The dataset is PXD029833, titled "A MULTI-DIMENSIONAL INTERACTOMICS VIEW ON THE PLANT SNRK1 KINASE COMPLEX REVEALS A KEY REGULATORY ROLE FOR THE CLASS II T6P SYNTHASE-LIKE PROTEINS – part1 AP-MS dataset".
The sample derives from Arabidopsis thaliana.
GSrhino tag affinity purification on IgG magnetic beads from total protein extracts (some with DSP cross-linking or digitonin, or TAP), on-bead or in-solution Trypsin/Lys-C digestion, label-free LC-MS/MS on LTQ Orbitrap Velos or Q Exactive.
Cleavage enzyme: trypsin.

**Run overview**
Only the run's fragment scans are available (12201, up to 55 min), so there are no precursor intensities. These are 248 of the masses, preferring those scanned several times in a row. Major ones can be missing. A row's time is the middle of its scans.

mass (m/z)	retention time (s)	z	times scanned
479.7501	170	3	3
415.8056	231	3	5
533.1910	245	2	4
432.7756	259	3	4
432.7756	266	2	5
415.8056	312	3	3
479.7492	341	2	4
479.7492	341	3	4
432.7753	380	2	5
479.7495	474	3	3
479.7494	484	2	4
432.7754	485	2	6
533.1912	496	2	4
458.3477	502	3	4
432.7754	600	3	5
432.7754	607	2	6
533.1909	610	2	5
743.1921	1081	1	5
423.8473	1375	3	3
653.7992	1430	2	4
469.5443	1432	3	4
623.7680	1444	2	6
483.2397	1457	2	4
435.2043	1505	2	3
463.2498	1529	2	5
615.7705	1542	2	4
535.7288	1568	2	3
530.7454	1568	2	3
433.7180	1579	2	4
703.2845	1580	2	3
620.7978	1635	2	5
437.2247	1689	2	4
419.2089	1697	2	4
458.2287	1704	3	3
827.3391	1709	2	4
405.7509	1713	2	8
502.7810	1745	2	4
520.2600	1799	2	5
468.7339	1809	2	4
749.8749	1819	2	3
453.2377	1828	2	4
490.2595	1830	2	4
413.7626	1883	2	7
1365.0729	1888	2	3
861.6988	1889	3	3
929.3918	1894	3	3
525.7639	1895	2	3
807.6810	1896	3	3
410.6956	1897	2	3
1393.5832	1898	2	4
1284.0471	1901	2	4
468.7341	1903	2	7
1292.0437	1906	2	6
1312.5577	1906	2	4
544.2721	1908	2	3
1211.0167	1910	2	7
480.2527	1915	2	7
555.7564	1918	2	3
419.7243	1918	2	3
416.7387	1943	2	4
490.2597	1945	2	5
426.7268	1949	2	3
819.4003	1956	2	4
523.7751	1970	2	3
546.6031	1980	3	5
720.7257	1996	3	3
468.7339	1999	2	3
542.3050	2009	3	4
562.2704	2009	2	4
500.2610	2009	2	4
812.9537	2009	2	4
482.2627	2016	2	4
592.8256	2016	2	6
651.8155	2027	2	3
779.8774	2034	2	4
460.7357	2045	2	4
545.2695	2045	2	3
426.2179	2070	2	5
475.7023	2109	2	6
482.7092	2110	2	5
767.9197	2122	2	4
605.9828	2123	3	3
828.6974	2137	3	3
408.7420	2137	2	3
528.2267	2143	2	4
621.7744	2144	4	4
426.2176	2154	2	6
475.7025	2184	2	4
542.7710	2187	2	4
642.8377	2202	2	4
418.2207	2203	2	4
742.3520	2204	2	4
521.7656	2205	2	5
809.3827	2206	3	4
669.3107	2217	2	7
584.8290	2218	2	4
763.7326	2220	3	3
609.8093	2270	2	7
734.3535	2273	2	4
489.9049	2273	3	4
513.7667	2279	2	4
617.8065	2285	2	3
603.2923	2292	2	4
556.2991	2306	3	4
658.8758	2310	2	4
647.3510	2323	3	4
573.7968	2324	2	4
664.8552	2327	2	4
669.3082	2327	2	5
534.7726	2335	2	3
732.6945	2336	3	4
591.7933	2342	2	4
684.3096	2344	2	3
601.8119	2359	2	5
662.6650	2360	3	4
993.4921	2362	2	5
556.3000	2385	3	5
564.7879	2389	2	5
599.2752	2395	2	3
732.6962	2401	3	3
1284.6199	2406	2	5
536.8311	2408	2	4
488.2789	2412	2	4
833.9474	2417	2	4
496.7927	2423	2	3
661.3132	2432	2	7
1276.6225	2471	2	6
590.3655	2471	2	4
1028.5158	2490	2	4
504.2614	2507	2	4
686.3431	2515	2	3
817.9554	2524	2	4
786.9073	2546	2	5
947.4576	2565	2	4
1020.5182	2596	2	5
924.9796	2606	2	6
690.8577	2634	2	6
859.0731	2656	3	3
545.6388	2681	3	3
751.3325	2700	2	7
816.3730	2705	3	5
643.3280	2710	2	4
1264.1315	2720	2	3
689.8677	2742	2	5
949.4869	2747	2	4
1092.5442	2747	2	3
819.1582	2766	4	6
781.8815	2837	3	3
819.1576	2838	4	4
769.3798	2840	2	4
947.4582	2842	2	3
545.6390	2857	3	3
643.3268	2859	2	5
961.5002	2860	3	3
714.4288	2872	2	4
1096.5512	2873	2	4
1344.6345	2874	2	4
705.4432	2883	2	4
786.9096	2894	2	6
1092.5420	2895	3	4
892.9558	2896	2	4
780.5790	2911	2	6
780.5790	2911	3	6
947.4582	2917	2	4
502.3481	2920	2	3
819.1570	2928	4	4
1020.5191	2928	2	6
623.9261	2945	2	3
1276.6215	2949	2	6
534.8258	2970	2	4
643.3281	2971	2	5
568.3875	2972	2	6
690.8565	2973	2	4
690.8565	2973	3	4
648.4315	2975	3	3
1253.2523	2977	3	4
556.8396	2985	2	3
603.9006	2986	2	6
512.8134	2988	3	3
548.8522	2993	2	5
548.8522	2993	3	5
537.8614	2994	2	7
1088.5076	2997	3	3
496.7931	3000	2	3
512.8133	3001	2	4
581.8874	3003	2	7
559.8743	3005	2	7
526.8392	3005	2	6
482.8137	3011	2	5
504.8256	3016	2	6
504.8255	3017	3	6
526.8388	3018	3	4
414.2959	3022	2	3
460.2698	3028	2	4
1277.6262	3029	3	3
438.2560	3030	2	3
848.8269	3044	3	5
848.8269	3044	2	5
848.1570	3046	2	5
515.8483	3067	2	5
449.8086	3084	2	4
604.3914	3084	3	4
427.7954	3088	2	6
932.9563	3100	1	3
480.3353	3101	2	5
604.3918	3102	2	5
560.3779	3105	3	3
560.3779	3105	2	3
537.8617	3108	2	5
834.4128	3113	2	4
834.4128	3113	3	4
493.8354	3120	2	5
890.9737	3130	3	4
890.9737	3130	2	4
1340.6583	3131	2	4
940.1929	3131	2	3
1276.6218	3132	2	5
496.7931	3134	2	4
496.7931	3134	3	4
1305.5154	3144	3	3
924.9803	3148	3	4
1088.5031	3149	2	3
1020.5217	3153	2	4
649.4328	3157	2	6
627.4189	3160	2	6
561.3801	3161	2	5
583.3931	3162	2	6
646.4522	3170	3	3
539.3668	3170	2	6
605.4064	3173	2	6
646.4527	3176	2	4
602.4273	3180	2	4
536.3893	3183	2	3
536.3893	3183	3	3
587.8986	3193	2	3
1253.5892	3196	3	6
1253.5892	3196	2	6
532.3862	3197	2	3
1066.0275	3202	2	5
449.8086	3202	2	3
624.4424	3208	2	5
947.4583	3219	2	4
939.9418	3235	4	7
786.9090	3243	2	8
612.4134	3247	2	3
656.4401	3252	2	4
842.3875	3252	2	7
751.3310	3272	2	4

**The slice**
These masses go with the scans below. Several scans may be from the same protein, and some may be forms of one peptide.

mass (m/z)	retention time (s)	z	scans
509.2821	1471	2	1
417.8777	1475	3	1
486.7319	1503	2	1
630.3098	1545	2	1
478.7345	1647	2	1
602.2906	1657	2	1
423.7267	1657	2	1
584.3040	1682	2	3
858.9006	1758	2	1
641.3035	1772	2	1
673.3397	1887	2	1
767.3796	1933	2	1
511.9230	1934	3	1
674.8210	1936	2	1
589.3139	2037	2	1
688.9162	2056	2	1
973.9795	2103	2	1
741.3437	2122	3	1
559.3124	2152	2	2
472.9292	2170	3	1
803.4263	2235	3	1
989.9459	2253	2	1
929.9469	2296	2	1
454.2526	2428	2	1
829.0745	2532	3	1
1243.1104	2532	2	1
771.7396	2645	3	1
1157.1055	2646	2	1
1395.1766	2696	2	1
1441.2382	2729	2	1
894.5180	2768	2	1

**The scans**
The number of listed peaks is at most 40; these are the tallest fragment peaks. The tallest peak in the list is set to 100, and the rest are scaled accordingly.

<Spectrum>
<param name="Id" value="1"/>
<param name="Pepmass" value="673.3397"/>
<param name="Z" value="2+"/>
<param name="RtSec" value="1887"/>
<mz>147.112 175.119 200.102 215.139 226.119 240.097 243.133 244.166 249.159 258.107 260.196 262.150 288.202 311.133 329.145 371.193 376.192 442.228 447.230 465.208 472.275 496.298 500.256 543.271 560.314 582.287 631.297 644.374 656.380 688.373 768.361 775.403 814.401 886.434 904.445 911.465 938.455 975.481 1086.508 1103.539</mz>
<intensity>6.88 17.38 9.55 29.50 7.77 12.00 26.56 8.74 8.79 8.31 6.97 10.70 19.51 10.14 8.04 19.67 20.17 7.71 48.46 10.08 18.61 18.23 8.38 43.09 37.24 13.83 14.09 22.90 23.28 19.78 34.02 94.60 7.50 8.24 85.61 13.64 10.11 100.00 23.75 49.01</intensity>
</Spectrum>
Rank 1: LEQAESQLANSR
Certainty: almost certain, 99%
Marked peaks:
ion	m/z
y1+ +R	175.119
y2+ +S	262.150
y3+ +N	376.192
y4+ +A	447.230
y5+ +L	560.314
y6+ +Q	688.373
y7+ +S	775.403
y8+ +E	904.445
y9+ +A	975.481
y10+ +Q	1103.539
b2+ +LE	243.133
b3+ +Q	371.193
b4+ +A	442.228
y8-H2O+	886.434
y10-NH3+	1086.508
y10-H2O++	543.271
a2+	215.139
int(QA)	200.102
int(EQ-H2O)	240.097
int(EQ)	258.107
int(EQA-H2O)	311.133
int(EQA)	329.145

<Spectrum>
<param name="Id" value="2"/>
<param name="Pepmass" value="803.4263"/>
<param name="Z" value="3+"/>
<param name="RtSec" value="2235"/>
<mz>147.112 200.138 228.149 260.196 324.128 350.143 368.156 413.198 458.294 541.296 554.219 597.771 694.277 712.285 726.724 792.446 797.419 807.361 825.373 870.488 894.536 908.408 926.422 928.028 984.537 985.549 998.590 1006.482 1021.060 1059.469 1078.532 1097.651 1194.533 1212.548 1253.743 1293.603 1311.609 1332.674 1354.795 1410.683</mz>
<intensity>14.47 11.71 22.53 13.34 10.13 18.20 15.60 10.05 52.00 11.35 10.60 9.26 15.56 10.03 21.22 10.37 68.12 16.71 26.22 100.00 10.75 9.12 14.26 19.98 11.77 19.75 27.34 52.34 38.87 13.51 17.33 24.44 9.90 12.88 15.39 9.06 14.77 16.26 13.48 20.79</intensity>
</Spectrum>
Rank 1: ETHGESAITQTGVVKPESVPTLK
Certainty: almost certain, 99%
Marked peaks:
ion	m/z
y1+ +K	147.112
y2+ +L	260.196
y4+ +PT	458.294
y8+	870.488
y9+ +K	998.590
y10+ +V	1097.651
y12+ +GV	1253.743
y13+ +T	1354.795
y15++ +TQ	792.446
y18++ +SAI	928.028
y20++ +GE	1021.060
y21+++ +H	726.724
b3+ +ETH	368.156
b5+ +GE	554.219
b7+ +SA	712.285
b8+ +I	825.373
b9+ +T	926.422
b12+ +QTG	1212.548
b13+ +V	1311.609
b14+ +V	1410.683
b3-H2O+	350.143
b7-H2O+	694.277
b8-H2O+	807.361
b9-H2O+	908.408
b12-H2O+	1194.533
b12-H2O++	597.771
b13-H2O+	1293.603
prec-H2O+++	797.419
int(HGE)	324.128

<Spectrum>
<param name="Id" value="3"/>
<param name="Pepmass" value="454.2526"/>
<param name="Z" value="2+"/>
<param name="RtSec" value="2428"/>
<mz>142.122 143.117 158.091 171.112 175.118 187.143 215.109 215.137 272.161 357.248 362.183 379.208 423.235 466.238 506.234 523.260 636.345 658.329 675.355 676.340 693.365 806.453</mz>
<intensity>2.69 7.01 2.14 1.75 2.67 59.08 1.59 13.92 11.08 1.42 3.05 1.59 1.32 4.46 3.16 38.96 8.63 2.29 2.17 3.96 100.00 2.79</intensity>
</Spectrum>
Rank 1: TLGIGSFGR
Certainty: almost certain, 99%
Marked peaks:
ion	m/z
y1+ +R	175.118
y3+ +FG	379.208
y4+ +S	466.238
y5+ +G	523.260
y6+ +I	636.345
y7+ +G	693.365
y8+ +L	806.453
b2+ +TL	215.137
b3+ +G	272.161
y1-NH3+	158.091
y3-NH3+	362.183
y5-NH3+	506.234
y7-H2O+	675.355
y7-NH3+	676.340
a2+	187.143
int(LG-CO)	143.117
int(LG)	171.112

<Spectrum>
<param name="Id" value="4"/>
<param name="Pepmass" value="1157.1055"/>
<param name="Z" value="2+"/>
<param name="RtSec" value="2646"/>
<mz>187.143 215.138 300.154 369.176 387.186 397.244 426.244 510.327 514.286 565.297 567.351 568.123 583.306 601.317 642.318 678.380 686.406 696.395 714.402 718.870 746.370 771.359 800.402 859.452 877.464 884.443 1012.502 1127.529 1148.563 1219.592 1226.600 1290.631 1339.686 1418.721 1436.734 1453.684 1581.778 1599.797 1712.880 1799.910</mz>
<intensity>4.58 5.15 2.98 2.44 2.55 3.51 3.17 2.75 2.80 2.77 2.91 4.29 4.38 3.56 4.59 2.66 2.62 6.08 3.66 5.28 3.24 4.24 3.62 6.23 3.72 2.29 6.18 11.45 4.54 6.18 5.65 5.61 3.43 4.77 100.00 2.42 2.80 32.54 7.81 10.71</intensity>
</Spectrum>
Rank 1: TLLGESLYPLVDQIESEHAAK
Certainty: almost certain, 99%
Marked peaks:
ion	m/z
y4+	426.244
y6+ +SE	642.318
y7+ +E	771.359
y8+ +I	884.443
y9+ +Q	1012.502
y10+ +D	1127.529
y11+ +V	1226.600
y12+ +L	1339.686
y13+ +P	1436.734
y13++	718.870
y14+ +Y	1599.797
y14++	800.402
y15+ +L	1712.880
y16+ +S	1799.910
b2+ +TL	215.138
b5+ +LGE	514.286
b6+ +S	601.317
b7+ +L	714.402
b8+ +Y	877.464
y13-H2O+	1418.721
y14-H2O+	1581.778
b6-H2O+	583.306
b7-H2O+	696.395
b8-H2O+	859.452
a2+	187.143
a7+	686.406
int(LGE)	300.154
int(LGES)	387.186

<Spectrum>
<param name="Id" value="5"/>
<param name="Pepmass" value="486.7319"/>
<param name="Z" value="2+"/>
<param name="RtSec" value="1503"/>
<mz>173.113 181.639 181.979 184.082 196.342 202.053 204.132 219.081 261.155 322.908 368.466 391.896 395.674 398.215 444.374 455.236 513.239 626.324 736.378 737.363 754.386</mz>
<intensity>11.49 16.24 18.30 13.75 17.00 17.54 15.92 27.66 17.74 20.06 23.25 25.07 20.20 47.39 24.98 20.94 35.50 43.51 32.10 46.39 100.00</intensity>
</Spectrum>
Rank 1: AM(+15.99)QIDHGGK
Certainty: almost certain, 99%
Marked peaks:
ion	m/z
y2+ +GK	204.132
y3+ +G	261.155
y4+ +H	398.215
y5+ +D	513.239
y6+ +I	626.324
y7+ +Q	754.386
b2+ +AM(+15.99)	219.081
y7-H2O+	736.378
y7-NH3+	737.363

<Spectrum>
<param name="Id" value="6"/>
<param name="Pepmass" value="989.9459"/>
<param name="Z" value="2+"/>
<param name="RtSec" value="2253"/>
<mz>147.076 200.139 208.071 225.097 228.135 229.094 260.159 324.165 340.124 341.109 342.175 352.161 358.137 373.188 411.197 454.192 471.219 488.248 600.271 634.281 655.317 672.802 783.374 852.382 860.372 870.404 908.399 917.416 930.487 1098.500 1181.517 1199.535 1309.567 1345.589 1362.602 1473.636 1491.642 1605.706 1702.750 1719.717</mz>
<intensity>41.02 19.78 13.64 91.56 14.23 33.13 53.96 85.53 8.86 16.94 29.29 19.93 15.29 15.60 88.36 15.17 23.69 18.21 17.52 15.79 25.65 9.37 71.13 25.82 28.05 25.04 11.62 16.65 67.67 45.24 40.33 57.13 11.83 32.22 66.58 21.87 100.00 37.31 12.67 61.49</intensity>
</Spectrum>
Rank 1: SHVSPFQSNNTYENNLQ
Certainty: almost certain, 99%
Marked peaks:
ion	m/z
y1+ +Q	147.076
y2+ +L	260.159
y4+ +NN	488.248
b2+ +SH	225.097
b3+ +V	324.165
b4+ +S	411.197
b6+ +PF	655.317
b7+ +Q	783.374
b8+ +S	870.404
b10+ +NN	1098.500
b11+ +T	1199.535
b11++	600.271
b12+ +Y	1362.602
b13+ +E	1491.642
b15+ +NN	1719.717
b15++	860.372
y4-NH3+	471.219
b11-H2O+	1181.517
b12-H2O++	672.802
b13-H2O+	1473.636
b16-NH3++	908.399
int(NL-CO)	200.139
int(NL)	228.135
int(NN)	229.094
int(ENN-H2O)	340.124
int(NNL)	342.175
int(ENN)	358.137
int(PFQ)	373.188

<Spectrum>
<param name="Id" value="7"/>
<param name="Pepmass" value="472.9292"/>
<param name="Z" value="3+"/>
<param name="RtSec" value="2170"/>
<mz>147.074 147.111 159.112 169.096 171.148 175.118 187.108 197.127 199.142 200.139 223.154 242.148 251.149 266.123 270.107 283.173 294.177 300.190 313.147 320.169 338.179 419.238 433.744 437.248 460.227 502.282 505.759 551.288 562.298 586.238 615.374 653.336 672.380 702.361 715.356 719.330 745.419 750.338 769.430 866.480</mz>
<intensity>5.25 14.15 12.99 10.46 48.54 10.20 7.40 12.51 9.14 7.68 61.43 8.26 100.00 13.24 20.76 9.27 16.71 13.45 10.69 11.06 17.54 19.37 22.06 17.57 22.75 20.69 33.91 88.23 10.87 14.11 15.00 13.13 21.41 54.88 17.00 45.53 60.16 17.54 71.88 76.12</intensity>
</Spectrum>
Rank 1: HLSVNPPHQIFK
Certainty: almost certain, 99%
Marked peaks:
ion	m/z
y1+ +K	147.111
y2+ +F	294.177
y5+ +HQI	672.380
y6+ +P	769.430
y7+ +P	866.480
y7++	433.744
b2+ +HL	251.149
b3+ +S	338.179
b4+ +V	437.248
b5+ +N	551.288
b9++	505.759
b10++ +I	562.298
b3-H2O+	320.169
b4-H2O+	419.238
a2+	223.154
int(SV-CO)	159.112
int(SV-H2O)	169.096
int(SV)	187.108
int(QI)	242.148
int(HQ)	266.123
int(LSV)	300.190
int(PPHQ)	460.227

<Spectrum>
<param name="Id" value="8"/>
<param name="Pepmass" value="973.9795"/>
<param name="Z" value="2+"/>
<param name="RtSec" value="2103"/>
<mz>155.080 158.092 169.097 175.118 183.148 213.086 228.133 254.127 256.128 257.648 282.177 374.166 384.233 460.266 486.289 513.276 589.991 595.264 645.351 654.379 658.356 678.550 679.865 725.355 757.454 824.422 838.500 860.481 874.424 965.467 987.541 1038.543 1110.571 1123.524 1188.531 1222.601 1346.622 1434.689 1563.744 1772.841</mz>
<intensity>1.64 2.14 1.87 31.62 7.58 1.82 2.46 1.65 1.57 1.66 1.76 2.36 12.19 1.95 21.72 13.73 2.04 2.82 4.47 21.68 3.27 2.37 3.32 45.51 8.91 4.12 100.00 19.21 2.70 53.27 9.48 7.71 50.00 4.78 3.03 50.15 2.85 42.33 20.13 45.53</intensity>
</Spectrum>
Rank 1: LNREPDVYSNTGPITDR
Certainty: almost certain, 99%
Marked peaks:
ion	m/z
y1+ +R	175.118
y6+	658.356
y10+	1123.524
y11+ +V	1222.601
y13+ +PD	1434.689
b2+ +LN	228.133
b3+ +R	384.233
b4+ +E	513.276
b6+ +PD	725.355
b7+ +V	824.422
b12+	1346.622
b16+	1772.841
y1-NH3+	158.092
y3-NH3+	374.166
prec-NH3++	965.467
int(GP)	155.080
int(PD)	213.086
int(TGP)	256.128

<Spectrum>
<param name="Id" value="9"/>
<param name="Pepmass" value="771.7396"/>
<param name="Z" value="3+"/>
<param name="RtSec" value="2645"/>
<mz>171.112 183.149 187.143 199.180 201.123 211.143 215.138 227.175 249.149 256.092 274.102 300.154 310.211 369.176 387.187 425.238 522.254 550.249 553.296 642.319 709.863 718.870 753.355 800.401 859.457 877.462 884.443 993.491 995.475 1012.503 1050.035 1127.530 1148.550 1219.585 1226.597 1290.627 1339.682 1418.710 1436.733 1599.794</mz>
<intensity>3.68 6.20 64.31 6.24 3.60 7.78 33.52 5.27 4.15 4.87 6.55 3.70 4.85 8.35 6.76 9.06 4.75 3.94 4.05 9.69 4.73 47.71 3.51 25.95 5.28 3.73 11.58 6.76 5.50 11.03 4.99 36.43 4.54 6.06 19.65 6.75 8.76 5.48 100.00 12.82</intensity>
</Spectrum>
The same neutral mass as scan 4, in a different charge state and at about the same time. Shared peaks include scan 4's y9+, y10+, y11+, y12+, y13+, y13++, y14+ and y14++.
Rank 1: TLLGESLYPLVDQIESEHAAK
Certainty: almost certain, 99%
Marked peaks:
ion	m/z
y6+	642.319
y8+ +IE	884.443
y9+ +Q	1012.503
y10+ +D	1127.530
y11+ +V	1226.597
y12+ +L	1339.682
y13+ +P	1436.733
y13++	718.870
y14+ +Y	1599.794
y14++	800.401
y18++	993.491
y19++ +L	1050.035
b2+ +TL	215.138
b8+	877.462
y2-NH3+	201.123
y7-H2O+	753.355
y9-NH3+	995.475
y13-H2O++	709.863
b3-H2O+	310.211
b8-H2O+	859.457
a2+	187.143
int(LG)	171.112
int(PL-CO)	183.149
int(LL-CO)	199.180
int(PL)	211.143
int(LL)	227.175
int(GES-H2O)	256.092
int(GES)	274.102
int(LGE)	300.154
int(LGES)	387.187
int(PLVD)	425.238
int(PLVDQ)	553.296

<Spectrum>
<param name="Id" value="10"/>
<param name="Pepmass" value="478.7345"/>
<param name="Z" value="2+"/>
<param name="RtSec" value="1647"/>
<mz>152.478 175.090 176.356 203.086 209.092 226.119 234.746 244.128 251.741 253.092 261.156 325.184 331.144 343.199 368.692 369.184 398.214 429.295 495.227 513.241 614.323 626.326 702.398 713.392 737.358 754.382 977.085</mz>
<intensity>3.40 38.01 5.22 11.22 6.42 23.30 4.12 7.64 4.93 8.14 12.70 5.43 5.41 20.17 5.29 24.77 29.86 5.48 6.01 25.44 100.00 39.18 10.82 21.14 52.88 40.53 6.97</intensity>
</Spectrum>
Compared with scan 5, this peptide measures about 15.99 Da lighter. Shared peaks include that scan's y3+, y4+, y5+, y6+ and y7+. Shifted by that mass: that scan's b2+ to 203.086.
Rank 1: AMQIDHGGK
Certainty: almost certain, 99%
Marked peaks:
ion	m/z
y3+ +GGK	261.156
y4+ +H	398.214
y5+ +D	513.241
y6+ +I	626.326
y7+ +Q	754.382
b2+ +AM	203.086
b3+ +Q	331.144
y3-NH3+	244.128
y5-H2O+	495.227
y7-NH3+	737.358
y7-H2O++	368.692
y7-NH3++	369.184
a2+	175.090
int(DH)	253.092

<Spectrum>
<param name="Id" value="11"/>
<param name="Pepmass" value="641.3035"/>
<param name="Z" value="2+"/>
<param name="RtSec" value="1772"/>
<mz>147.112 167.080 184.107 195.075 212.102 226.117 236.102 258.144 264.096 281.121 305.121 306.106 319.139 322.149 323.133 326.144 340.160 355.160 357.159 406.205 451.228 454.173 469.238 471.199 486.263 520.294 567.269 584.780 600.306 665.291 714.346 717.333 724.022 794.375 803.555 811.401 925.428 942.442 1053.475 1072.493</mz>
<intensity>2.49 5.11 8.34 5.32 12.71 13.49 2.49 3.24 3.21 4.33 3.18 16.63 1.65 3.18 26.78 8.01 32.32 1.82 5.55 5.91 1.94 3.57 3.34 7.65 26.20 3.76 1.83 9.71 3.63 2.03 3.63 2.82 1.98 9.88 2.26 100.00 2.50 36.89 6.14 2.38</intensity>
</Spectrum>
Rank 1: NPQMPNNPNQK
Certainty: almost certain, 99%
Marked peaks:
ion	m/z
y1+ +K	147.112
y4+ +PNQ	486.263
y5+ +N	600.306
y6+ +N	714.346
y7+ +P	811.401
y7++	406.205
y8+ +M	942.442
b2+ +NP	212.102
b3+ +Q	340.160
b4+ +M	471.199
y2-NH3+	258.144
y4-NH3+	469.238
y7-NH3+	794.375
y9-NH3+	1053.475
b2-NH3+	195.075
b3-H2O+	322.149
b3-NH3+	323.133
b4-NH3+	454.173
a2+	184.107
int(PQ)	226.117
int(PNN)	326.144
int(PQM)	357.159

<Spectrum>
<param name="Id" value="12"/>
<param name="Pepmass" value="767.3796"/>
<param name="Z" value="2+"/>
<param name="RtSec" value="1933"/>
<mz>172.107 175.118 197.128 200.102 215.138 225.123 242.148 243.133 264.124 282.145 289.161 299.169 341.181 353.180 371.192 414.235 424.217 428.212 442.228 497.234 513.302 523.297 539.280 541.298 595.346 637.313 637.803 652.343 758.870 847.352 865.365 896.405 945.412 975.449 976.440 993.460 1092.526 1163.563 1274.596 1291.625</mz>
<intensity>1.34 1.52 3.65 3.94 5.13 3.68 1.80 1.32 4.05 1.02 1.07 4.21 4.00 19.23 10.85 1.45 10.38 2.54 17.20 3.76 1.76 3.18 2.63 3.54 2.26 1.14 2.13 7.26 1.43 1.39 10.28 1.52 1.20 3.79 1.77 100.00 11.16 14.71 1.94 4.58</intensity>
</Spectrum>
Rank 1: EIQAVPEDEGYRK
Certainty: almost certain, 99%
Marked peaks:
ion	m/z
y4+	523.297
y5+ +E	652.343
y7+ +ED	896.405
y8+ +P	993.460
y8++	497.234
y9+ +V	1092.526
y10+ +A	1163.563
y11+ +Q	1291.625
b2+ +EI	243.133
b3+ +Q	371.192
b4+ +A	442.228
b5+ +V	541.298
y8-H2O+	975.449
y8-NH3+	976.440
y11-NH3+	1274.596
y11-H2O++	637.313
y11-NH3++	637.803
b2-H2O+	225.123
b3-H2O+	353.180
b4-H2O+	424.217
a2+	215.138
a4+	414.235
a5+	513.302
prec-NH3++	758.870
int(QA-CO)	172.107
int(VP)	197.128
int(QA)	200.102
int(IQ)	242.148
int(QAV)	299.169

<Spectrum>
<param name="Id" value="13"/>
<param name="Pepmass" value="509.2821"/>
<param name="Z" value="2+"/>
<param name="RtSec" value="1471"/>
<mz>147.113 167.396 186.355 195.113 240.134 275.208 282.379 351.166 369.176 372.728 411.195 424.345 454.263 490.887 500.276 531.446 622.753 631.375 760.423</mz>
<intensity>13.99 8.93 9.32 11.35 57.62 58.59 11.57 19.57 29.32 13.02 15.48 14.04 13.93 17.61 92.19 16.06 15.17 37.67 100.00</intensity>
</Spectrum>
Rank 1: EKELQDKK
Certainty: almost certain, 99%
Marked peaks:
ion	m/z
y1+ +K	147.113
y2+ +K	275.208
y5+ +LQD	631.375
y6+ +E	760.423
b4+	500.276
b2-H2O+	240.134
b3-H2O+	369.176

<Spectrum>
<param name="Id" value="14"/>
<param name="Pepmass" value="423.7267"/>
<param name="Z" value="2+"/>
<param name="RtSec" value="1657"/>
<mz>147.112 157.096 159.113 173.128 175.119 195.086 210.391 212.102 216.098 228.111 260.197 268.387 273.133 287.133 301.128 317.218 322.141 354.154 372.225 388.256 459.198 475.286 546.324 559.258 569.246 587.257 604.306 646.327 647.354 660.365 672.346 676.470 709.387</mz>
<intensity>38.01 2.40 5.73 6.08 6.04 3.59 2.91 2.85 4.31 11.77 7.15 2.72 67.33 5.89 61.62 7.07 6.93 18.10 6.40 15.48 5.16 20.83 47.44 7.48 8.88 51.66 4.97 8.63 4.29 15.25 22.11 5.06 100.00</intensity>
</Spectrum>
Rank 1: HYASAGLK
Certainty: almost certain, 99%
Marked peaks:
ion	m/z
y1+ +K	147.112
y2+ +L	260.197
y3+ +G	317.218
y4+ +A	388.256
y5+ +S	475.286
y6+ +A	546.324
y7+ +Y	709.387
b2+ +HY	301.128
b4+ +AS	459.198
b6+ +AG	587.257
b3-H2O+	354.154
b6-H2O+	569.246
a2+	273.133
a6+	559.258
int(SAG)	216.098
int(ASAG)	287.133
int(YAS)	322.141

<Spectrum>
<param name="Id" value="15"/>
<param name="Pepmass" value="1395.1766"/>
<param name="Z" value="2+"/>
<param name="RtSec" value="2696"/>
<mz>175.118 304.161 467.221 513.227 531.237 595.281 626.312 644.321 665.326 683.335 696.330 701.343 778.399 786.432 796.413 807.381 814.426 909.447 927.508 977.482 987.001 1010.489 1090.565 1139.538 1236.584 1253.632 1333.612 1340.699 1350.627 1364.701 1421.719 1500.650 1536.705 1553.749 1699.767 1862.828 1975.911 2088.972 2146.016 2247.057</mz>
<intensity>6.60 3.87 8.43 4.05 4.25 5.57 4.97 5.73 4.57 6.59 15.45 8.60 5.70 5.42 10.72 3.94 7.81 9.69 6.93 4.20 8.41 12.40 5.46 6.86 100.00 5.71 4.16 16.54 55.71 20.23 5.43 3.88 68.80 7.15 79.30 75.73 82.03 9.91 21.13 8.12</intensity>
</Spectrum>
Rank 1: GLIDGSTGILYYWNPETNVTQYER
Certainty: almost certain, 99%
Marked peaks:
ion	m/z
y1+ +R	175.118
y2+ +E	304.161
y3+ +Y	467.221
y4+ +Q	595.281
y5+ +T	696.330
y7+ +NV	909.447
y8+ +T	1010.489
y9+ +E	1139.538
y10+ +P	1236.584
y11+ +N	1350.627
y12+ +W	1536.705
y13+ +Y	1699.767
y14+ +Y	1862.828
y15+ +L	1975.911
y16+ +I	2088.972
y17+ +G	2146.016
y18+ +T	2247.057
b7+	644.321
b8+ +G	701.343
b9+ +I	814.426
b10+ +L	927.508
b11+ +Y	1090.565
b12+ +Y	1253.632
b14+ +WN	1553.749
y11-NH3+	1333.612
b7-H2O+	626.312
b8-H2O+	683.335
b9-H2O+	796.413
b13-H2O+	1421.719
a9+	786.432

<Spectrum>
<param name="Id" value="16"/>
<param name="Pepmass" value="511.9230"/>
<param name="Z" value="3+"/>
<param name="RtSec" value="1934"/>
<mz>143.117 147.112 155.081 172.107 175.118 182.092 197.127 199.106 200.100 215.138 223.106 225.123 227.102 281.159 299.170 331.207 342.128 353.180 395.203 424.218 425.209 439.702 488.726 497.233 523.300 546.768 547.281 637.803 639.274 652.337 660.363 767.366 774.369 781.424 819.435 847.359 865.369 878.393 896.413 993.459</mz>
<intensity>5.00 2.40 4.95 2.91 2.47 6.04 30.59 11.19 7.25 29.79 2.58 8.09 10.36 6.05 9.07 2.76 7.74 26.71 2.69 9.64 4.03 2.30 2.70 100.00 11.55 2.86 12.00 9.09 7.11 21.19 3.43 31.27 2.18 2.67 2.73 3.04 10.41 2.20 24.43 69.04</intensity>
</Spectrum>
The same neutral mass as scan 12, at another charge and at about the same time. The peaks in common include scan 12's y4+, y5+, y7+, y8+ and y8++.
Rank 1: EIQAVPEDEGYRK
Certainty: almost certain, 99%
Marked peaks:
ion	m/z
y1+ +K	147.112
y4+ +GYR	523.300
y5+ +E	652.337
y6+ +D	767.366
y7+ +E	896.413
y8+ +P	993.459
y8++	497.233
y9++ +V	546.768
y7-H2O+	878.393
y7-H2O++	439.702
y11-NH3++	637.803
b2-H2O+	225.123
b3-H2O+	353.180
b4-H2O+	424.218
a2+	215.138
int(QA-CO)	172.107
int(VP)	197.127
int(PE-CO)	199.106
int(QA)	200.100
int(PE)	227.102
int(QAV)	299.170
int(PED)	342.128

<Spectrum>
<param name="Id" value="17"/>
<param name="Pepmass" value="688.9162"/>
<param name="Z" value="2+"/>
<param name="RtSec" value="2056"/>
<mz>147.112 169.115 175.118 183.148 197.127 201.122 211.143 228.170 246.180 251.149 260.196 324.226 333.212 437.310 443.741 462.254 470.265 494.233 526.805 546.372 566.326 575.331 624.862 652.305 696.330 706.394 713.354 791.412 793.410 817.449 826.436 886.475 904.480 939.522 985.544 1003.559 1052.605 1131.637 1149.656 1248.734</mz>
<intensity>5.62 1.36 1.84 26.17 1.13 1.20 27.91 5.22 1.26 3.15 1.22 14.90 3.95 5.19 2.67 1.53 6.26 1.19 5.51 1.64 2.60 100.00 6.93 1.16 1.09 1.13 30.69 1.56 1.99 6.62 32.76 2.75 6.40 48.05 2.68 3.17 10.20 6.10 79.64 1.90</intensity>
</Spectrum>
Rank 1: KVPIILHNESVK
Certainty: almost certain, 99%
Marked peaks:
ion	m/z
y1+ +K	147.112
y2+ +V	246.180
y3+ +S	333.212
y4+ +E	462.254
y6+ +HN	713.354
y7+ +L	826.436
y8+ +I	939.522
y8++	470.265
y9+ +I	1052.605
y9++	526.805
y10+ +P	1149.656
y10++	575.331
y11+ +V	1248.734
y11++	624.862
b2+ +KV	228.170
b10+	1131.637
b10++	566.326
y6-NH3+	696.330
b2-NH3+	211.143
b6-NH3++	324.226
int(VP)	197.127
int(LH)	251.149
int(PIIL)	437.310
int(LHNE)	494.233

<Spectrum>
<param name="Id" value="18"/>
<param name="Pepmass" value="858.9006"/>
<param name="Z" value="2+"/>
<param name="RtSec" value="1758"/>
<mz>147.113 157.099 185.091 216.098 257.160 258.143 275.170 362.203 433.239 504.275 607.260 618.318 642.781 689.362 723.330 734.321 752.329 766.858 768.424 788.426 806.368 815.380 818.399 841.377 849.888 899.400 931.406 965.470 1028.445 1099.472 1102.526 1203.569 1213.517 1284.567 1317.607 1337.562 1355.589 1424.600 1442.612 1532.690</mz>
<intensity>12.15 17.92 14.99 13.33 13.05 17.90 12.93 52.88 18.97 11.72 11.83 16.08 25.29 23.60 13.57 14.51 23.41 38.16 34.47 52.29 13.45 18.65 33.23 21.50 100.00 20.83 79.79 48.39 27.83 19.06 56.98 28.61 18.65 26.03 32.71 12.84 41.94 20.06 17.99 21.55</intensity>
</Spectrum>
Rank 1: SPSQNTHFEANAASQK
Certainty: almost certain, 99%
Marked peaks:
ion	m/z
y1+ +K	147.113
y2+ +Q	275.170
y3+ +S	362.203
y4+ +A	433.239
y5+ +A	504.275
y6+ +N	618.318
y7+ +A	689.362
y8+ +E	818.399
y9+ +F	965.470
y10+ +H	1102.526
y11+ +T	1203.569
y12+ +N	1317.607
y13++ +Q	723.330
y14+ +S	1532.690
y14++	766.858
y15++ +P	815.380
b2+ +SP	185.091
b7+	752.329
b8+ +F	899.400
b9+ +E	1028.445
b10+ +A	1099.472
b11+ +N	1213.517
b11++	607.260
b12+ +A	1284.567
b12++	642.781
b13+ +A	1355.589
b14+ +S	1442.612
y2-H2O+	257.160
y2-NH3+	258.143
y15-H2O++	806.368
b7-H2O+	734.321
b13-H2O+	1337.562
b14-H2O+	1424.600
a2+	157.099
prec-H2O++	849.888
int(SQ)	216.098

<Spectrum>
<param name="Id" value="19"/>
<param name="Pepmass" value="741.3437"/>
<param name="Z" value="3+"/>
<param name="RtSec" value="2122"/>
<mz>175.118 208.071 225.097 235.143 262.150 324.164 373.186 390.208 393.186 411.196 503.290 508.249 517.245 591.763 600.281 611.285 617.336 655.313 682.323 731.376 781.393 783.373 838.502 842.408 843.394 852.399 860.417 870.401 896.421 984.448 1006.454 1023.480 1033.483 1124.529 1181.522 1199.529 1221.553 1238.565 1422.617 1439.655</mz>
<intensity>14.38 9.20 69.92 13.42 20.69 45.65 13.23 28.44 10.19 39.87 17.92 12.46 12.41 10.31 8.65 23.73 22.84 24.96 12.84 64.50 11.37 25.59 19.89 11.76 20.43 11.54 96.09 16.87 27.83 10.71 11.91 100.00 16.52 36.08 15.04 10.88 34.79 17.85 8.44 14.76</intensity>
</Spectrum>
Relative to scan 6, this peptide measures about 243.13 Da heavier. Recurring here: that scan's b2+, b3+, b4+, b6+, b7+, b8+ and b11+. Moved by the same mass: that scan's y1+ to 390.208 (y3+ here), y2+ to 503.290 (y4+ here), y4+ to 731.376 (y6+ here).
Rank 1: SHVSPFQSNNTYENNLQSR
Certainty: almost certain, 99%
Marked peaks:
ion	m/z
y1+ +R	175.118
y2+ +S	262.150
y3+ +Q	390.208
y4+ +L	503.290
y5+ +N	617.336
y6+ +N	731.376
y7+ +E	860.417
y8+ +Y	1023.480
y9+ +T	1124.529
y10+ +N	1238.565
y12+ +SN	1439.655
b2+ +SH	225.097
b3+ +V	324.164
b4+ +S	411.196
b5+ +P	508.249
b6+ +F	655.313
b7+ +Q	783.373
b8+ +S	870.401
b9+ +N	984.448
b11+ +NT	1199.529
y3-NH3+	373.186
y7-H2O+	842.408
y7-NH3+	843.394
y8-NH3+	1006.454
y10-NH3+	1221.553
y12-NH3+	1422.617
b4-H2O+	393.186
b8-H2O+	852.399
b11-H2O+	1181.522
b11-NH3++	591.763

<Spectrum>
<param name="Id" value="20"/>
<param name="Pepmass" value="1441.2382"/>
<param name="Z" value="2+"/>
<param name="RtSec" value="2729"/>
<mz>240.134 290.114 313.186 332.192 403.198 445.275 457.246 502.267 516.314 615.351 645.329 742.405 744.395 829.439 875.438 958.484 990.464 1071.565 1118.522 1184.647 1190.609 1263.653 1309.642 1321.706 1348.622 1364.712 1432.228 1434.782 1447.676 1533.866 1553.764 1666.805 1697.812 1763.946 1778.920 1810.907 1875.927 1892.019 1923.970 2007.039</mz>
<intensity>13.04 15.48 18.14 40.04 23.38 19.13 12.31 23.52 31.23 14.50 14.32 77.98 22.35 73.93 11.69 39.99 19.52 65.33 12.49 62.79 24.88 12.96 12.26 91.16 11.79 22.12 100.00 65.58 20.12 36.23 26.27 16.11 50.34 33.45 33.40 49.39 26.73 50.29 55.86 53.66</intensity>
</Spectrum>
Rank 1: VTGMLLEMDQTEVLHLLESPEALNAK
Certainty: almost certain, 99%
Marked peaks:
ion	m/z
y3+ +NAK	332.192
y4+ +L	445.275
y5+ +A	516.314
y7+ +PE	742.405
y8+ +S	829.439
y9+ +E	958.484
y10+ +L	1071.565
y11+ +L	1184.647
y12+ +H	1321.706
y13+ +L	1434.782
y14+ +V	1533.866
y16+ +TE	1763.946
y17+ +Q	1892.019
y18+ +D	2007.039
y21++ +LEM	1190.609
b5+	502.267
b6+ +L	615.351
b7+ +E	744.395
b8+ +M	875.438
b9+ +D	990.464
b10+ +Q	1118.522
b12+ +TE	1348.622
b13+ +V	1447.676
b15+ +LH	1697.812
b16+ +L	1810.907
b17+ +L	1923.970
b3-H2O+	240.134
prec-H2O++	1432.228
int(TGM)	290.114
int(TGML)	403.198

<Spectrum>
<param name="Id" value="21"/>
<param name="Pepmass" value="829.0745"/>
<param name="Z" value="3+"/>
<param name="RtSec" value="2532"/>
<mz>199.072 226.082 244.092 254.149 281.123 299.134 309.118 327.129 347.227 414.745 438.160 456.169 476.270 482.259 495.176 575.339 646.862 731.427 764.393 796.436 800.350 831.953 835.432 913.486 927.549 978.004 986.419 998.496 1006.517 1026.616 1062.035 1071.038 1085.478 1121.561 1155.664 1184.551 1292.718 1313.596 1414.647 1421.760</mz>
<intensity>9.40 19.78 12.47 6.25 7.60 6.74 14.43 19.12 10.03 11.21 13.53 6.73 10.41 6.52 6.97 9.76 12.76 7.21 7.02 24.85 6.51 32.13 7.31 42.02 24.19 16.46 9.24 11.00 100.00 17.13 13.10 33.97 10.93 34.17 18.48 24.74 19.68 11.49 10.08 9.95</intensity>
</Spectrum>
Rank 1: ENTEGEYAGLEHEVVPGVVESLK
Certainty: almost certain, 99%
Marked peaks:
ion	m/z
y3+ +SLK	347.227
y4+ +E	476.270
y5+ +V	575.339
y7+ +GV	731.427
y8++ +P	414.745
y9+ +V	927.549
y10+ +V	1026.616
y11+ +E	1155.664
y12+ +H	1292.718
y12++	646.862
y13+ +E	1421.760
y15++ +GL	796.436
y16++ +A	831.953
y17++ +Y	913.486
y18++ +E	978.004
y19++ +G	1006.517
y20++ +E	1071.038
y21++ +T	1121.561
b2+ +EN	244.092
y20-H2O++	1062.035
b2-H2O+	226.082
b3-H2O+	327.129
b4-H2O+	456.169
int(VPG)	254.149
int(PGVVE)	482.259

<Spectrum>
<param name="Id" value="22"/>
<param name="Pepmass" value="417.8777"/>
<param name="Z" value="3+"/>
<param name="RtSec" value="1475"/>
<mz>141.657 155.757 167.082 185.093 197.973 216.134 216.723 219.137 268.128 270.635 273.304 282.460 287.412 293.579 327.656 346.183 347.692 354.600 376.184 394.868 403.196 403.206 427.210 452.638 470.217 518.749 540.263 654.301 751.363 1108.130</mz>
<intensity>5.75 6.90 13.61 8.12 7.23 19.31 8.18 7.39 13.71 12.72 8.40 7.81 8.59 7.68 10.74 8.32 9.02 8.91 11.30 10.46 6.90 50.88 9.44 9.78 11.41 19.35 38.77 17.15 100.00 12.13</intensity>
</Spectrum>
Rank 1: SKPSTPNHGGGGR
Certainty: almost certain, 99%
Marked peaks:
ion	m/z
y4+	346.183
y5+ +G	403.206
y6+ +H	540.263
y6++	270.635
y7+ +N	654.301
y7++	327.656
y8+ +P	751.363
y8++	376.184
y10++ +ST	470.217
y11++ +P	518.749
b2+ +SK	216.134
int(PS-H2O)	167.082
int(PS)	185.093

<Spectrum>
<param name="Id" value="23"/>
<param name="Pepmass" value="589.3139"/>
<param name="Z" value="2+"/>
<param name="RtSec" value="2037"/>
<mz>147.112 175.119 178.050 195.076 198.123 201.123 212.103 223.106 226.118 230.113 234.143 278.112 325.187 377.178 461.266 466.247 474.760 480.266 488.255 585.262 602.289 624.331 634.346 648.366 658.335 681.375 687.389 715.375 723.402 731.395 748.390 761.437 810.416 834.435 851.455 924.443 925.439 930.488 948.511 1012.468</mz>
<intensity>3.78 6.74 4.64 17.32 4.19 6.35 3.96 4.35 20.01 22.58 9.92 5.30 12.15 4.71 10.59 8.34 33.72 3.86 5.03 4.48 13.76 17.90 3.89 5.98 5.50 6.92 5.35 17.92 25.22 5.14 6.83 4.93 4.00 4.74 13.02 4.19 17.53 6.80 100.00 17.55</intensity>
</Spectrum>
Rank 1: TQPQVYNISK
Certainty: almost certain, 99%
Marked peaks:
ion	m/z
y1+ +K	147.112
y2+ +S	234.143
y4+ +NI	461.266
y5+ +Y	624.331
y6+ +V	723.402
y7+ +Q	851.455
y8+ +P	948.511
y8++	474.760
b2+ +TQ	230.113
y7-NH3+	834.435
y8-H2O+	930.488
y8-NH3++	466.247
b2-H2O+	212.103
int(QP-CO)	198.123
int(IS)	201.123
int(QP)	226.118
int(YN)	278.112
int(PQV)	325.187
int(VYN)	377.178
int(PQVYN)	602.289
int(PQVYNI)	715.375

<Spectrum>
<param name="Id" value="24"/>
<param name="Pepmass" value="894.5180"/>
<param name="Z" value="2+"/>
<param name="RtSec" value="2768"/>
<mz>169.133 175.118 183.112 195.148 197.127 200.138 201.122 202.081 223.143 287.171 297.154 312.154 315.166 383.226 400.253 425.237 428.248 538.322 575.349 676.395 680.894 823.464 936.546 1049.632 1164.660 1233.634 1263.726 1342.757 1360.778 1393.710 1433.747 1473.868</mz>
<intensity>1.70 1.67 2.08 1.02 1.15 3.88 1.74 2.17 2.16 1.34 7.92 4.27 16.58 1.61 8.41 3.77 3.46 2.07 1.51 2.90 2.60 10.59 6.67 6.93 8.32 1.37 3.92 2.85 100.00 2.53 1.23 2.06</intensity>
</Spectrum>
Rank 1: ISNIPVDLIFTSSLIR
Certainty: almost certain, 99%
Marked peaks:
ion	m/z
y1+ +R	175.118
y5+	575.349
y6+ +T	676.395
y7+ +F	823.464
y8+ +I	936.546
y9+ +L	1049.632
y10+ +D	1164.660
y11+ +V	1263.726
y12+ +P	1360.778
y12++	680.894
y13+ +I	1473.868
b2+ +IS	201.122
b3+ +N	315.166
b4+ +I	428.248
y12-H2O+	1342.757
b2-H2O+	183.112
b3-H2O+	297.154
a3+	287.171
a4+	400.253
int(PV-CO)	169.133
int(PV)	197.127
int(SN)	202.081
int(PVD)	312.154
int(IPVD)	425.237
int(PVDLI)	538.322

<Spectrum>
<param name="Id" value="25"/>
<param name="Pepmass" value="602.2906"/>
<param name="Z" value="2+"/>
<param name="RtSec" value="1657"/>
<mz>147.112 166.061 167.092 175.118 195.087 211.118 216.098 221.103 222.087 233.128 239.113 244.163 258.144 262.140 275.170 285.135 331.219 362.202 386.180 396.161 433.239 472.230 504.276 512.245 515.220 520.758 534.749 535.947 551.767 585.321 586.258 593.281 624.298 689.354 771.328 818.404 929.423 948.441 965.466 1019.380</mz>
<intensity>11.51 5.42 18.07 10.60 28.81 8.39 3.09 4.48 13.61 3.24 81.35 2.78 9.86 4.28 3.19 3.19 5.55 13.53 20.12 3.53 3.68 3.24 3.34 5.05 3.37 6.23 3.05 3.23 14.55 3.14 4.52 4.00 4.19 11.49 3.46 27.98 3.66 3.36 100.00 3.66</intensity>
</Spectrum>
Relative to scan 18, this peptide measures about 513.22 Da lighter. Shared peaks include scan 18's y1+, y2+, y3+, y4+, y5+, y7+, y8+ and y9+. Shifted by that mass: that scan's b7+ to 239.113 (b2+ here), b8+ to 386.180 (b3+ here), b9+ to 515.220 (b4+ here), b10+ to 586.258 (b5+ here).
Rank 1: THFEANAASQK
Certainty: almost certain, 99%
Marked peaks:
ion	m/z
y1+ +K	147.112
y2+ +Q	275.170
y3+ +S	362.202
y4+ +A	433.239
y5+ +A	504.276
y7+ +AN	689.354
y8+ +E	818.404
y9+ +F	965.466
y10++ +H	551.767
b2+ +TH	239.113
b3+ +F	386.180
b4+ +E	515.220
b5+ +A	586.258
y2-NH3+	258.144
y9-NH3+	948.441
b2-H2O+	221.103
a2+	211.118
prec-H2O++	593.281
int(SQ)	216.098
int(HF)	285.135

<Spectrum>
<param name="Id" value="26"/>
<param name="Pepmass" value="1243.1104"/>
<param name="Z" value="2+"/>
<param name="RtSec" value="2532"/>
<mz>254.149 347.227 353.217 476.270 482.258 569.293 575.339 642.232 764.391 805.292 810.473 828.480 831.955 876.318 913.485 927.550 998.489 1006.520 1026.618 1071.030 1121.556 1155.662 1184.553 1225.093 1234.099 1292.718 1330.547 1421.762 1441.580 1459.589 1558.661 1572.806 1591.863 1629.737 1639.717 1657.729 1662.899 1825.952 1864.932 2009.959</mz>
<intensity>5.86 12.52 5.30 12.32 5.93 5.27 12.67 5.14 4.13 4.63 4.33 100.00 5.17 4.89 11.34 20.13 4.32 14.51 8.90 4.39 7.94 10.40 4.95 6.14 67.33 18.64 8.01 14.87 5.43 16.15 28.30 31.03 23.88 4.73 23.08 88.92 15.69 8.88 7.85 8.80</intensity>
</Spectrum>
Same neutral mass as scan 21, at another charge and at about the same time. The peaks in common include scan 21's y11+, y12+, y13+, y16++, y17++, y19++, y20++ and y21++.
Rank 1: ENTEGEYAGLEHEVVPGVVESLK
Certainty: almost certain, 99%
Marked peaks:
ion	m/z
y3+ +SLK	347.227
y4+ +E	476.270
y5+ +V	575.339
y8+ +PGV	828.480
y9+ +V	927.550
y10+ +V	1026.618
y11+ +E	1155.662
y12+ +H	1292.718
y13+ +E	1421.762
y15+ +GL	1591.863
y16+ +A	1662.899
y16++	831.955
y17+ +Y	1825.952
y17++	913.485
y19++ +GE	1006.520
y20++ +E	1071.030
y21++ +T	1121.556
b12+	1330.547
b13+ +E	1459.589
b14+ +V	1558.661
b15+ +V	1657.729
b19+	2009.959
y8-H2O+	810.473
b6-H2O+	642.232
b7-H2O+	805.292
b13-H2O+	1441.580
b15-H2O+	1639.717
a15+	1629.737
prec-H2O++	1234.099
int(VPG)	254.149
int(VVPG)	353.217
int(PGVVE)	482.258
int(PGVVES)	569.293

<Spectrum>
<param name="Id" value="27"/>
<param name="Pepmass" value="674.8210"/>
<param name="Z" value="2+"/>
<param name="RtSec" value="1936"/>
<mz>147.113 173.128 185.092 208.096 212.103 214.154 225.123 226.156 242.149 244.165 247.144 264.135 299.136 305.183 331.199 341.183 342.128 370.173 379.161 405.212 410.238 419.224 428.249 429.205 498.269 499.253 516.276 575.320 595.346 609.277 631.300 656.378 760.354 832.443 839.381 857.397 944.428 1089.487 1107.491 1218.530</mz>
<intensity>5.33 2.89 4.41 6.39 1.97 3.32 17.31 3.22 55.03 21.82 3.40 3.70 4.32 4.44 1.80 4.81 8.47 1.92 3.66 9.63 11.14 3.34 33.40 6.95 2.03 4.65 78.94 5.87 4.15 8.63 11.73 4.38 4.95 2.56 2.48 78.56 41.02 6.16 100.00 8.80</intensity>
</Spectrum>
Rank 1: IQYSPEDPNSAK
Certainty: almost certain, 99%
Marked peaks:
ion	m/z
y1+ +K	147.113
y3+ +SA	305.183
y4+ +N	419.224
y5+ +P	516.276
y6+ +D	631.300
y8+ +PE	857.397
y8++	429.205
y9+ +S	944.428
y10+ +Y	1107.491
b2+ +IQ	242.149
b3+ +Y	405.212
y5-H2O+	498.269
y5-NH3+	499.253
y8-H2O+	839.381
y10-H2O+	1089.487
y11-NH3+	1218.530
y11-H2O++	609.277
b2-NH3+	225.123
a2+	214.154
int(SP)	185.092
int(PN)	212.103
int(PNS)	299.136
int(PED)	342.128
int(PNSA)	370.173
int(QYS)	379.161

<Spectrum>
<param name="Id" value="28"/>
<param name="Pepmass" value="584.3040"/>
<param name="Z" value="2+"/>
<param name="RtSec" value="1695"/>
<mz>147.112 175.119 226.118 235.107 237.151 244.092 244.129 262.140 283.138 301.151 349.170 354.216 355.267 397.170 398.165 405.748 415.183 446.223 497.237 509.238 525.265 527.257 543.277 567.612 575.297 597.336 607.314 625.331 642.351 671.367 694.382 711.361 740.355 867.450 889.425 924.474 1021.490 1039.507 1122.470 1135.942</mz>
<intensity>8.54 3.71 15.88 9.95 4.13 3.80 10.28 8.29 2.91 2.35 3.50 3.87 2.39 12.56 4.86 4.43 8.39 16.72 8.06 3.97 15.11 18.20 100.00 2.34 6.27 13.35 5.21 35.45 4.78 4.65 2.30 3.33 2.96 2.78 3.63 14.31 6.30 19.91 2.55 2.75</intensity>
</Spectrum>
Rank 1: KDGPQVPPSDK
Certainty: almost certain, 99%
Marked peaks:
ion	m/z
y1+ +K	147.112
y2+ +D	262.140
y3+ +S	349.170
y4+ +P	446.223
y5+ +P	543.277
y6+ +V	642.351
y8+ +PQ	867.450
y9+ +G	924.474
y10+ +D	1039.507
b2+ +KD	244.129
b3+ +G	301.151
b6+ +PQV	625.331
b10+	1021.490
y5-H2O+	525.265
b2-H2O+	226.118
b3-H2O+	283.138
b5-NH3+	509.238
b6-H2O+	607.314
b9-NH3+	889.425
a6+	597.336
prec-H2O++	575.297
int(PPSD)	397.170
int(DGPQ)	398.165

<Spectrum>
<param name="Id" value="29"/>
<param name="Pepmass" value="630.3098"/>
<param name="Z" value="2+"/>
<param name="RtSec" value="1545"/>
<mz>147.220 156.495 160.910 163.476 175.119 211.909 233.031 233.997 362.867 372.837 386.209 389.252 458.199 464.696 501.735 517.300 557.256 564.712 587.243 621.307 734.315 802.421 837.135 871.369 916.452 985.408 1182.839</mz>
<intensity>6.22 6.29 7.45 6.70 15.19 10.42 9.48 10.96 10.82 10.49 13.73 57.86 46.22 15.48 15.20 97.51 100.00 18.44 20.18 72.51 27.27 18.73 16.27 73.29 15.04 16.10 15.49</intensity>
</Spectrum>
Rank 1: REGDEFHGGKK
Certainty: almost certain, 99%
Marked peaks:
ion	m/z
y4+	389.252
y7+ +EFH	802.421
b4+	458.199
b5+ +E	587.243
b6+ +F	734.315
b7+ +H	871.369
b8++ +G	464.696
b9+ +G	985.408
b10++ +K	557.256
prec-H2O++	621.307

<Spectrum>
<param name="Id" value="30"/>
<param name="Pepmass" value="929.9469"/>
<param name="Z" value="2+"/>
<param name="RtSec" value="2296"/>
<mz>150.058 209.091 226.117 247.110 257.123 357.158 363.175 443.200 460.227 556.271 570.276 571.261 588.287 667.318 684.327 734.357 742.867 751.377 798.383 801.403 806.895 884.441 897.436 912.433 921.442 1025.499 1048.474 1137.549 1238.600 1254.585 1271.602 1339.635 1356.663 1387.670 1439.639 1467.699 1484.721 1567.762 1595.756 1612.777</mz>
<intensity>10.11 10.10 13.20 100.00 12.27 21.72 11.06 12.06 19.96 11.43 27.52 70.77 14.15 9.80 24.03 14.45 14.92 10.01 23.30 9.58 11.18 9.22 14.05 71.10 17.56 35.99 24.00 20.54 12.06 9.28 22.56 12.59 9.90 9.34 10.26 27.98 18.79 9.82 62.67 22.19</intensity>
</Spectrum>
Rank 1: QPPHQPPFPQTTQQPM
Certainty: highly likely, 90%
Marked peaks:
ion	m/z
y1+ +M	150.058
y2+ +P	247.110
y11+	1271.602
b2+ +QP	226.117
b4+ +PH	460.227
b5+ +Q	588.287
b12+	1356.663
b13+ +Q	1484.721
b13++	742.867
b14+ +Q	1612.777
b14++	806.895
y3-H2O+	357.158
y11-NH3+	1254.585
b2-NH3+	209.091
b4-NH3+	443.200
b5-H2O+	570.276
b5-NH3+	571.261
b8-NH3+	912.433
b10-NH3+	1137.549
b11-NH3+	1238.600
b12-NH3+	1339.635
b13-NH3+	1467.699
b13-NH3++	734.357
b14-NH3+	1595.756
b14-NH3++	798.383
int(QQ)	257.123
int(PHQ)	363.175
int(PQTTQ)	556.271
int(PQTTQQ)	684.327

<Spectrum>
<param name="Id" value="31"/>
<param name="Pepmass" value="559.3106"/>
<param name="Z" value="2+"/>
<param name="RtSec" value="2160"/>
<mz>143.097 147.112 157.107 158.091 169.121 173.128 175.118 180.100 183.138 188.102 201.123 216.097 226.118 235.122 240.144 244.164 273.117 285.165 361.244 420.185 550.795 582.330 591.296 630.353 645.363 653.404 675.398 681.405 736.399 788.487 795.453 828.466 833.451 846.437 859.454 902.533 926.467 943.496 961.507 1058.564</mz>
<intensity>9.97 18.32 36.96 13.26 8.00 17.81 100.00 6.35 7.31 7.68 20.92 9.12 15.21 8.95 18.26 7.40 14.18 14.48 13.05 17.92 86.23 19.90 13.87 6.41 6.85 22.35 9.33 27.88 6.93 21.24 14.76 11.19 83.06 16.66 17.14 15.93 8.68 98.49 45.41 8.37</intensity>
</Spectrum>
Rank 1: RQPSLVFDR
Certainty: almost certain, 99%
Marked peaks:
ion	m/z
y1+ +R	175.118
y6+	736.399
y7+ +P	833.451
y8+ +Q	961.507
b2+ +RQ	285.165
b5+ +PSL	582.330
b6+ +V	681.405
b7+ +F	828.466
b8+ +D	943.496
y1-H2O+	157.107
y1-NH3+	158.091
y2-NH3+	273.117
y3-NH3+	420.185
b8-NH3+	926.467
a6+	653.404
prec-NH3++	550.795
int(SL-CO)	173.128
int(SL)	201.123
int(QP)	226.118

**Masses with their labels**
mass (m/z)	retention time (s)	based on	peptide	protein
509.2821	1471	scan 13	EKELQDKK	At2g45860 (O80833)
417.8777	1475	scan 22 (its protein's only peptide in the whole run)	SKPSTPNHGGGGR	RNA-binding (RRM/RBD/RNP motifs) family protein (F4I321) (rests on one peptide)
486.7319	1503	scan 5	AM(+15.99)QIDHGGK	HIPP33
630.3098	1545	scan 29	REGDEFHGGKK	RH40
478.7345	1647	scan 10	AMQIDHGGK	HIPP33
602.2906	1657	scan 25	THFEANAASQK	RH40
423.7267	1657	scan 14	HYASAGLK	At1g15480
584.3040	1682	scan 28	KDGPQVPPSDK	DCP5
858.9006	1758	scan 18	SPSQNTHFEANAASQK	RH40
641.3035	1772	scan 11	NPQMPNNPNQK	HIPP33
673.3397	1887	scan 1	LEQAESQLANSR	CSN5A
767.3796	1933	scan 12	EIQAVPEDEGYRK	At5g52840
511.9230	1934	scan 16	EIQAVPEDEGYRK	At5g52840
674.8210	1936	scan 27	IQYSPEDPNSAK	IQD29
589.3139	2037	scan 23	TQPQVYNISK	IKU1
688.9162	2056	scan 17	KVPIILHNESVK	gpmA2
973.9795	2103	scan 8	LNREPDVYSNTGPITDR	PAT1
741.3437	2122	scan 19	SHVSPFQSNNTYENNLQSR	RH40
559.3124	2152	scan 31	RQPSLVFDR	EXA1
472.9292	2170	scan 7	HLSVNPPHQIFK	EXA1
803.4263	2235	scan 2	ETHGESAITQTGVVKPESVPTLK	EXA1
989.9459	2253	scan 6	SHVSPFQSNNTYENNLQ	RH40
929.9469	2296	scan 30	QPPHQPPFPQTTQQPM	IKU1
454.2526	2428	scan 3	TLGIGSFGR	KIN10
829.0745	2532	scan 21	ENTEGEYAGLEHEVVPGVVESLK	IDH1 (or a close relative)
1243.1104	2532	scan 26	ENTEGEYAGLEHEVVPGVVESLK	IDH1 (or a close relative)
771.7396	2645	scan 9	TLLGESLYPLVDQIESEHAAK	PAB4
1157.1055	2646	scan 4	TLLGESLYPLVDQIESEHAAK	PAB4
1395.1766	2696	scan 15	GLIDGSTGILYYWNPETNVTQYER	RH40
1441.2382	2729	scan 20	VTGMLLEMDQTEVLHLLESPEALNAK	PAB4
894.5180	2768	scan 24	ISNIPVDLIFTSSLIR	gpmA2

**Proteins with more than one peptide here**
- Scans 2, 7 and 31: 3 peptides of Protein ESSENTIAL FOR POTEXVIRUS ACCUMULATION 1 (EXA1, Q9FMM3). These scans cover residues 16-27, 524-532 and 1259-1281 of its 1714 residues.
- Scans 4, 9 and 20: 2 peptides of Polyadenylate-binding protein 4 (PAB4, O22173). These scans cover residues 576-622 of its 662 residues.
- Scans 5, 10 and 11: 2 peptides of Heavy metal-associated isoprenylated plant protein 33 (HIPP33, F4JZL7). These scans cover residues 96-104 and 198-208 of its 587 residues.
- Scans 6, 15, 18, 19, 25 and 29: 6 peptides of DEAD-box ATP-dependent RNA helicase 40 (RH40, Q9SQV1). These scans cover residues 28-51, 224-234, 248-263 and 315-333 of its 1088 residues.
- Scans 17 and 24: 2 peptides of 2,3-bisphosphoglycerate-dependent phosphoglycerate mutase 2 (gpmA2, F4I8M8). These scans cover residues 120-135 and 151-162 of its 332 residues.
- Scans 23 and 30: 2 peptides of Protein HAIKU1 (IKU1, O82170). These scans cover residues 43-52 and 120-135 of its 402 residues.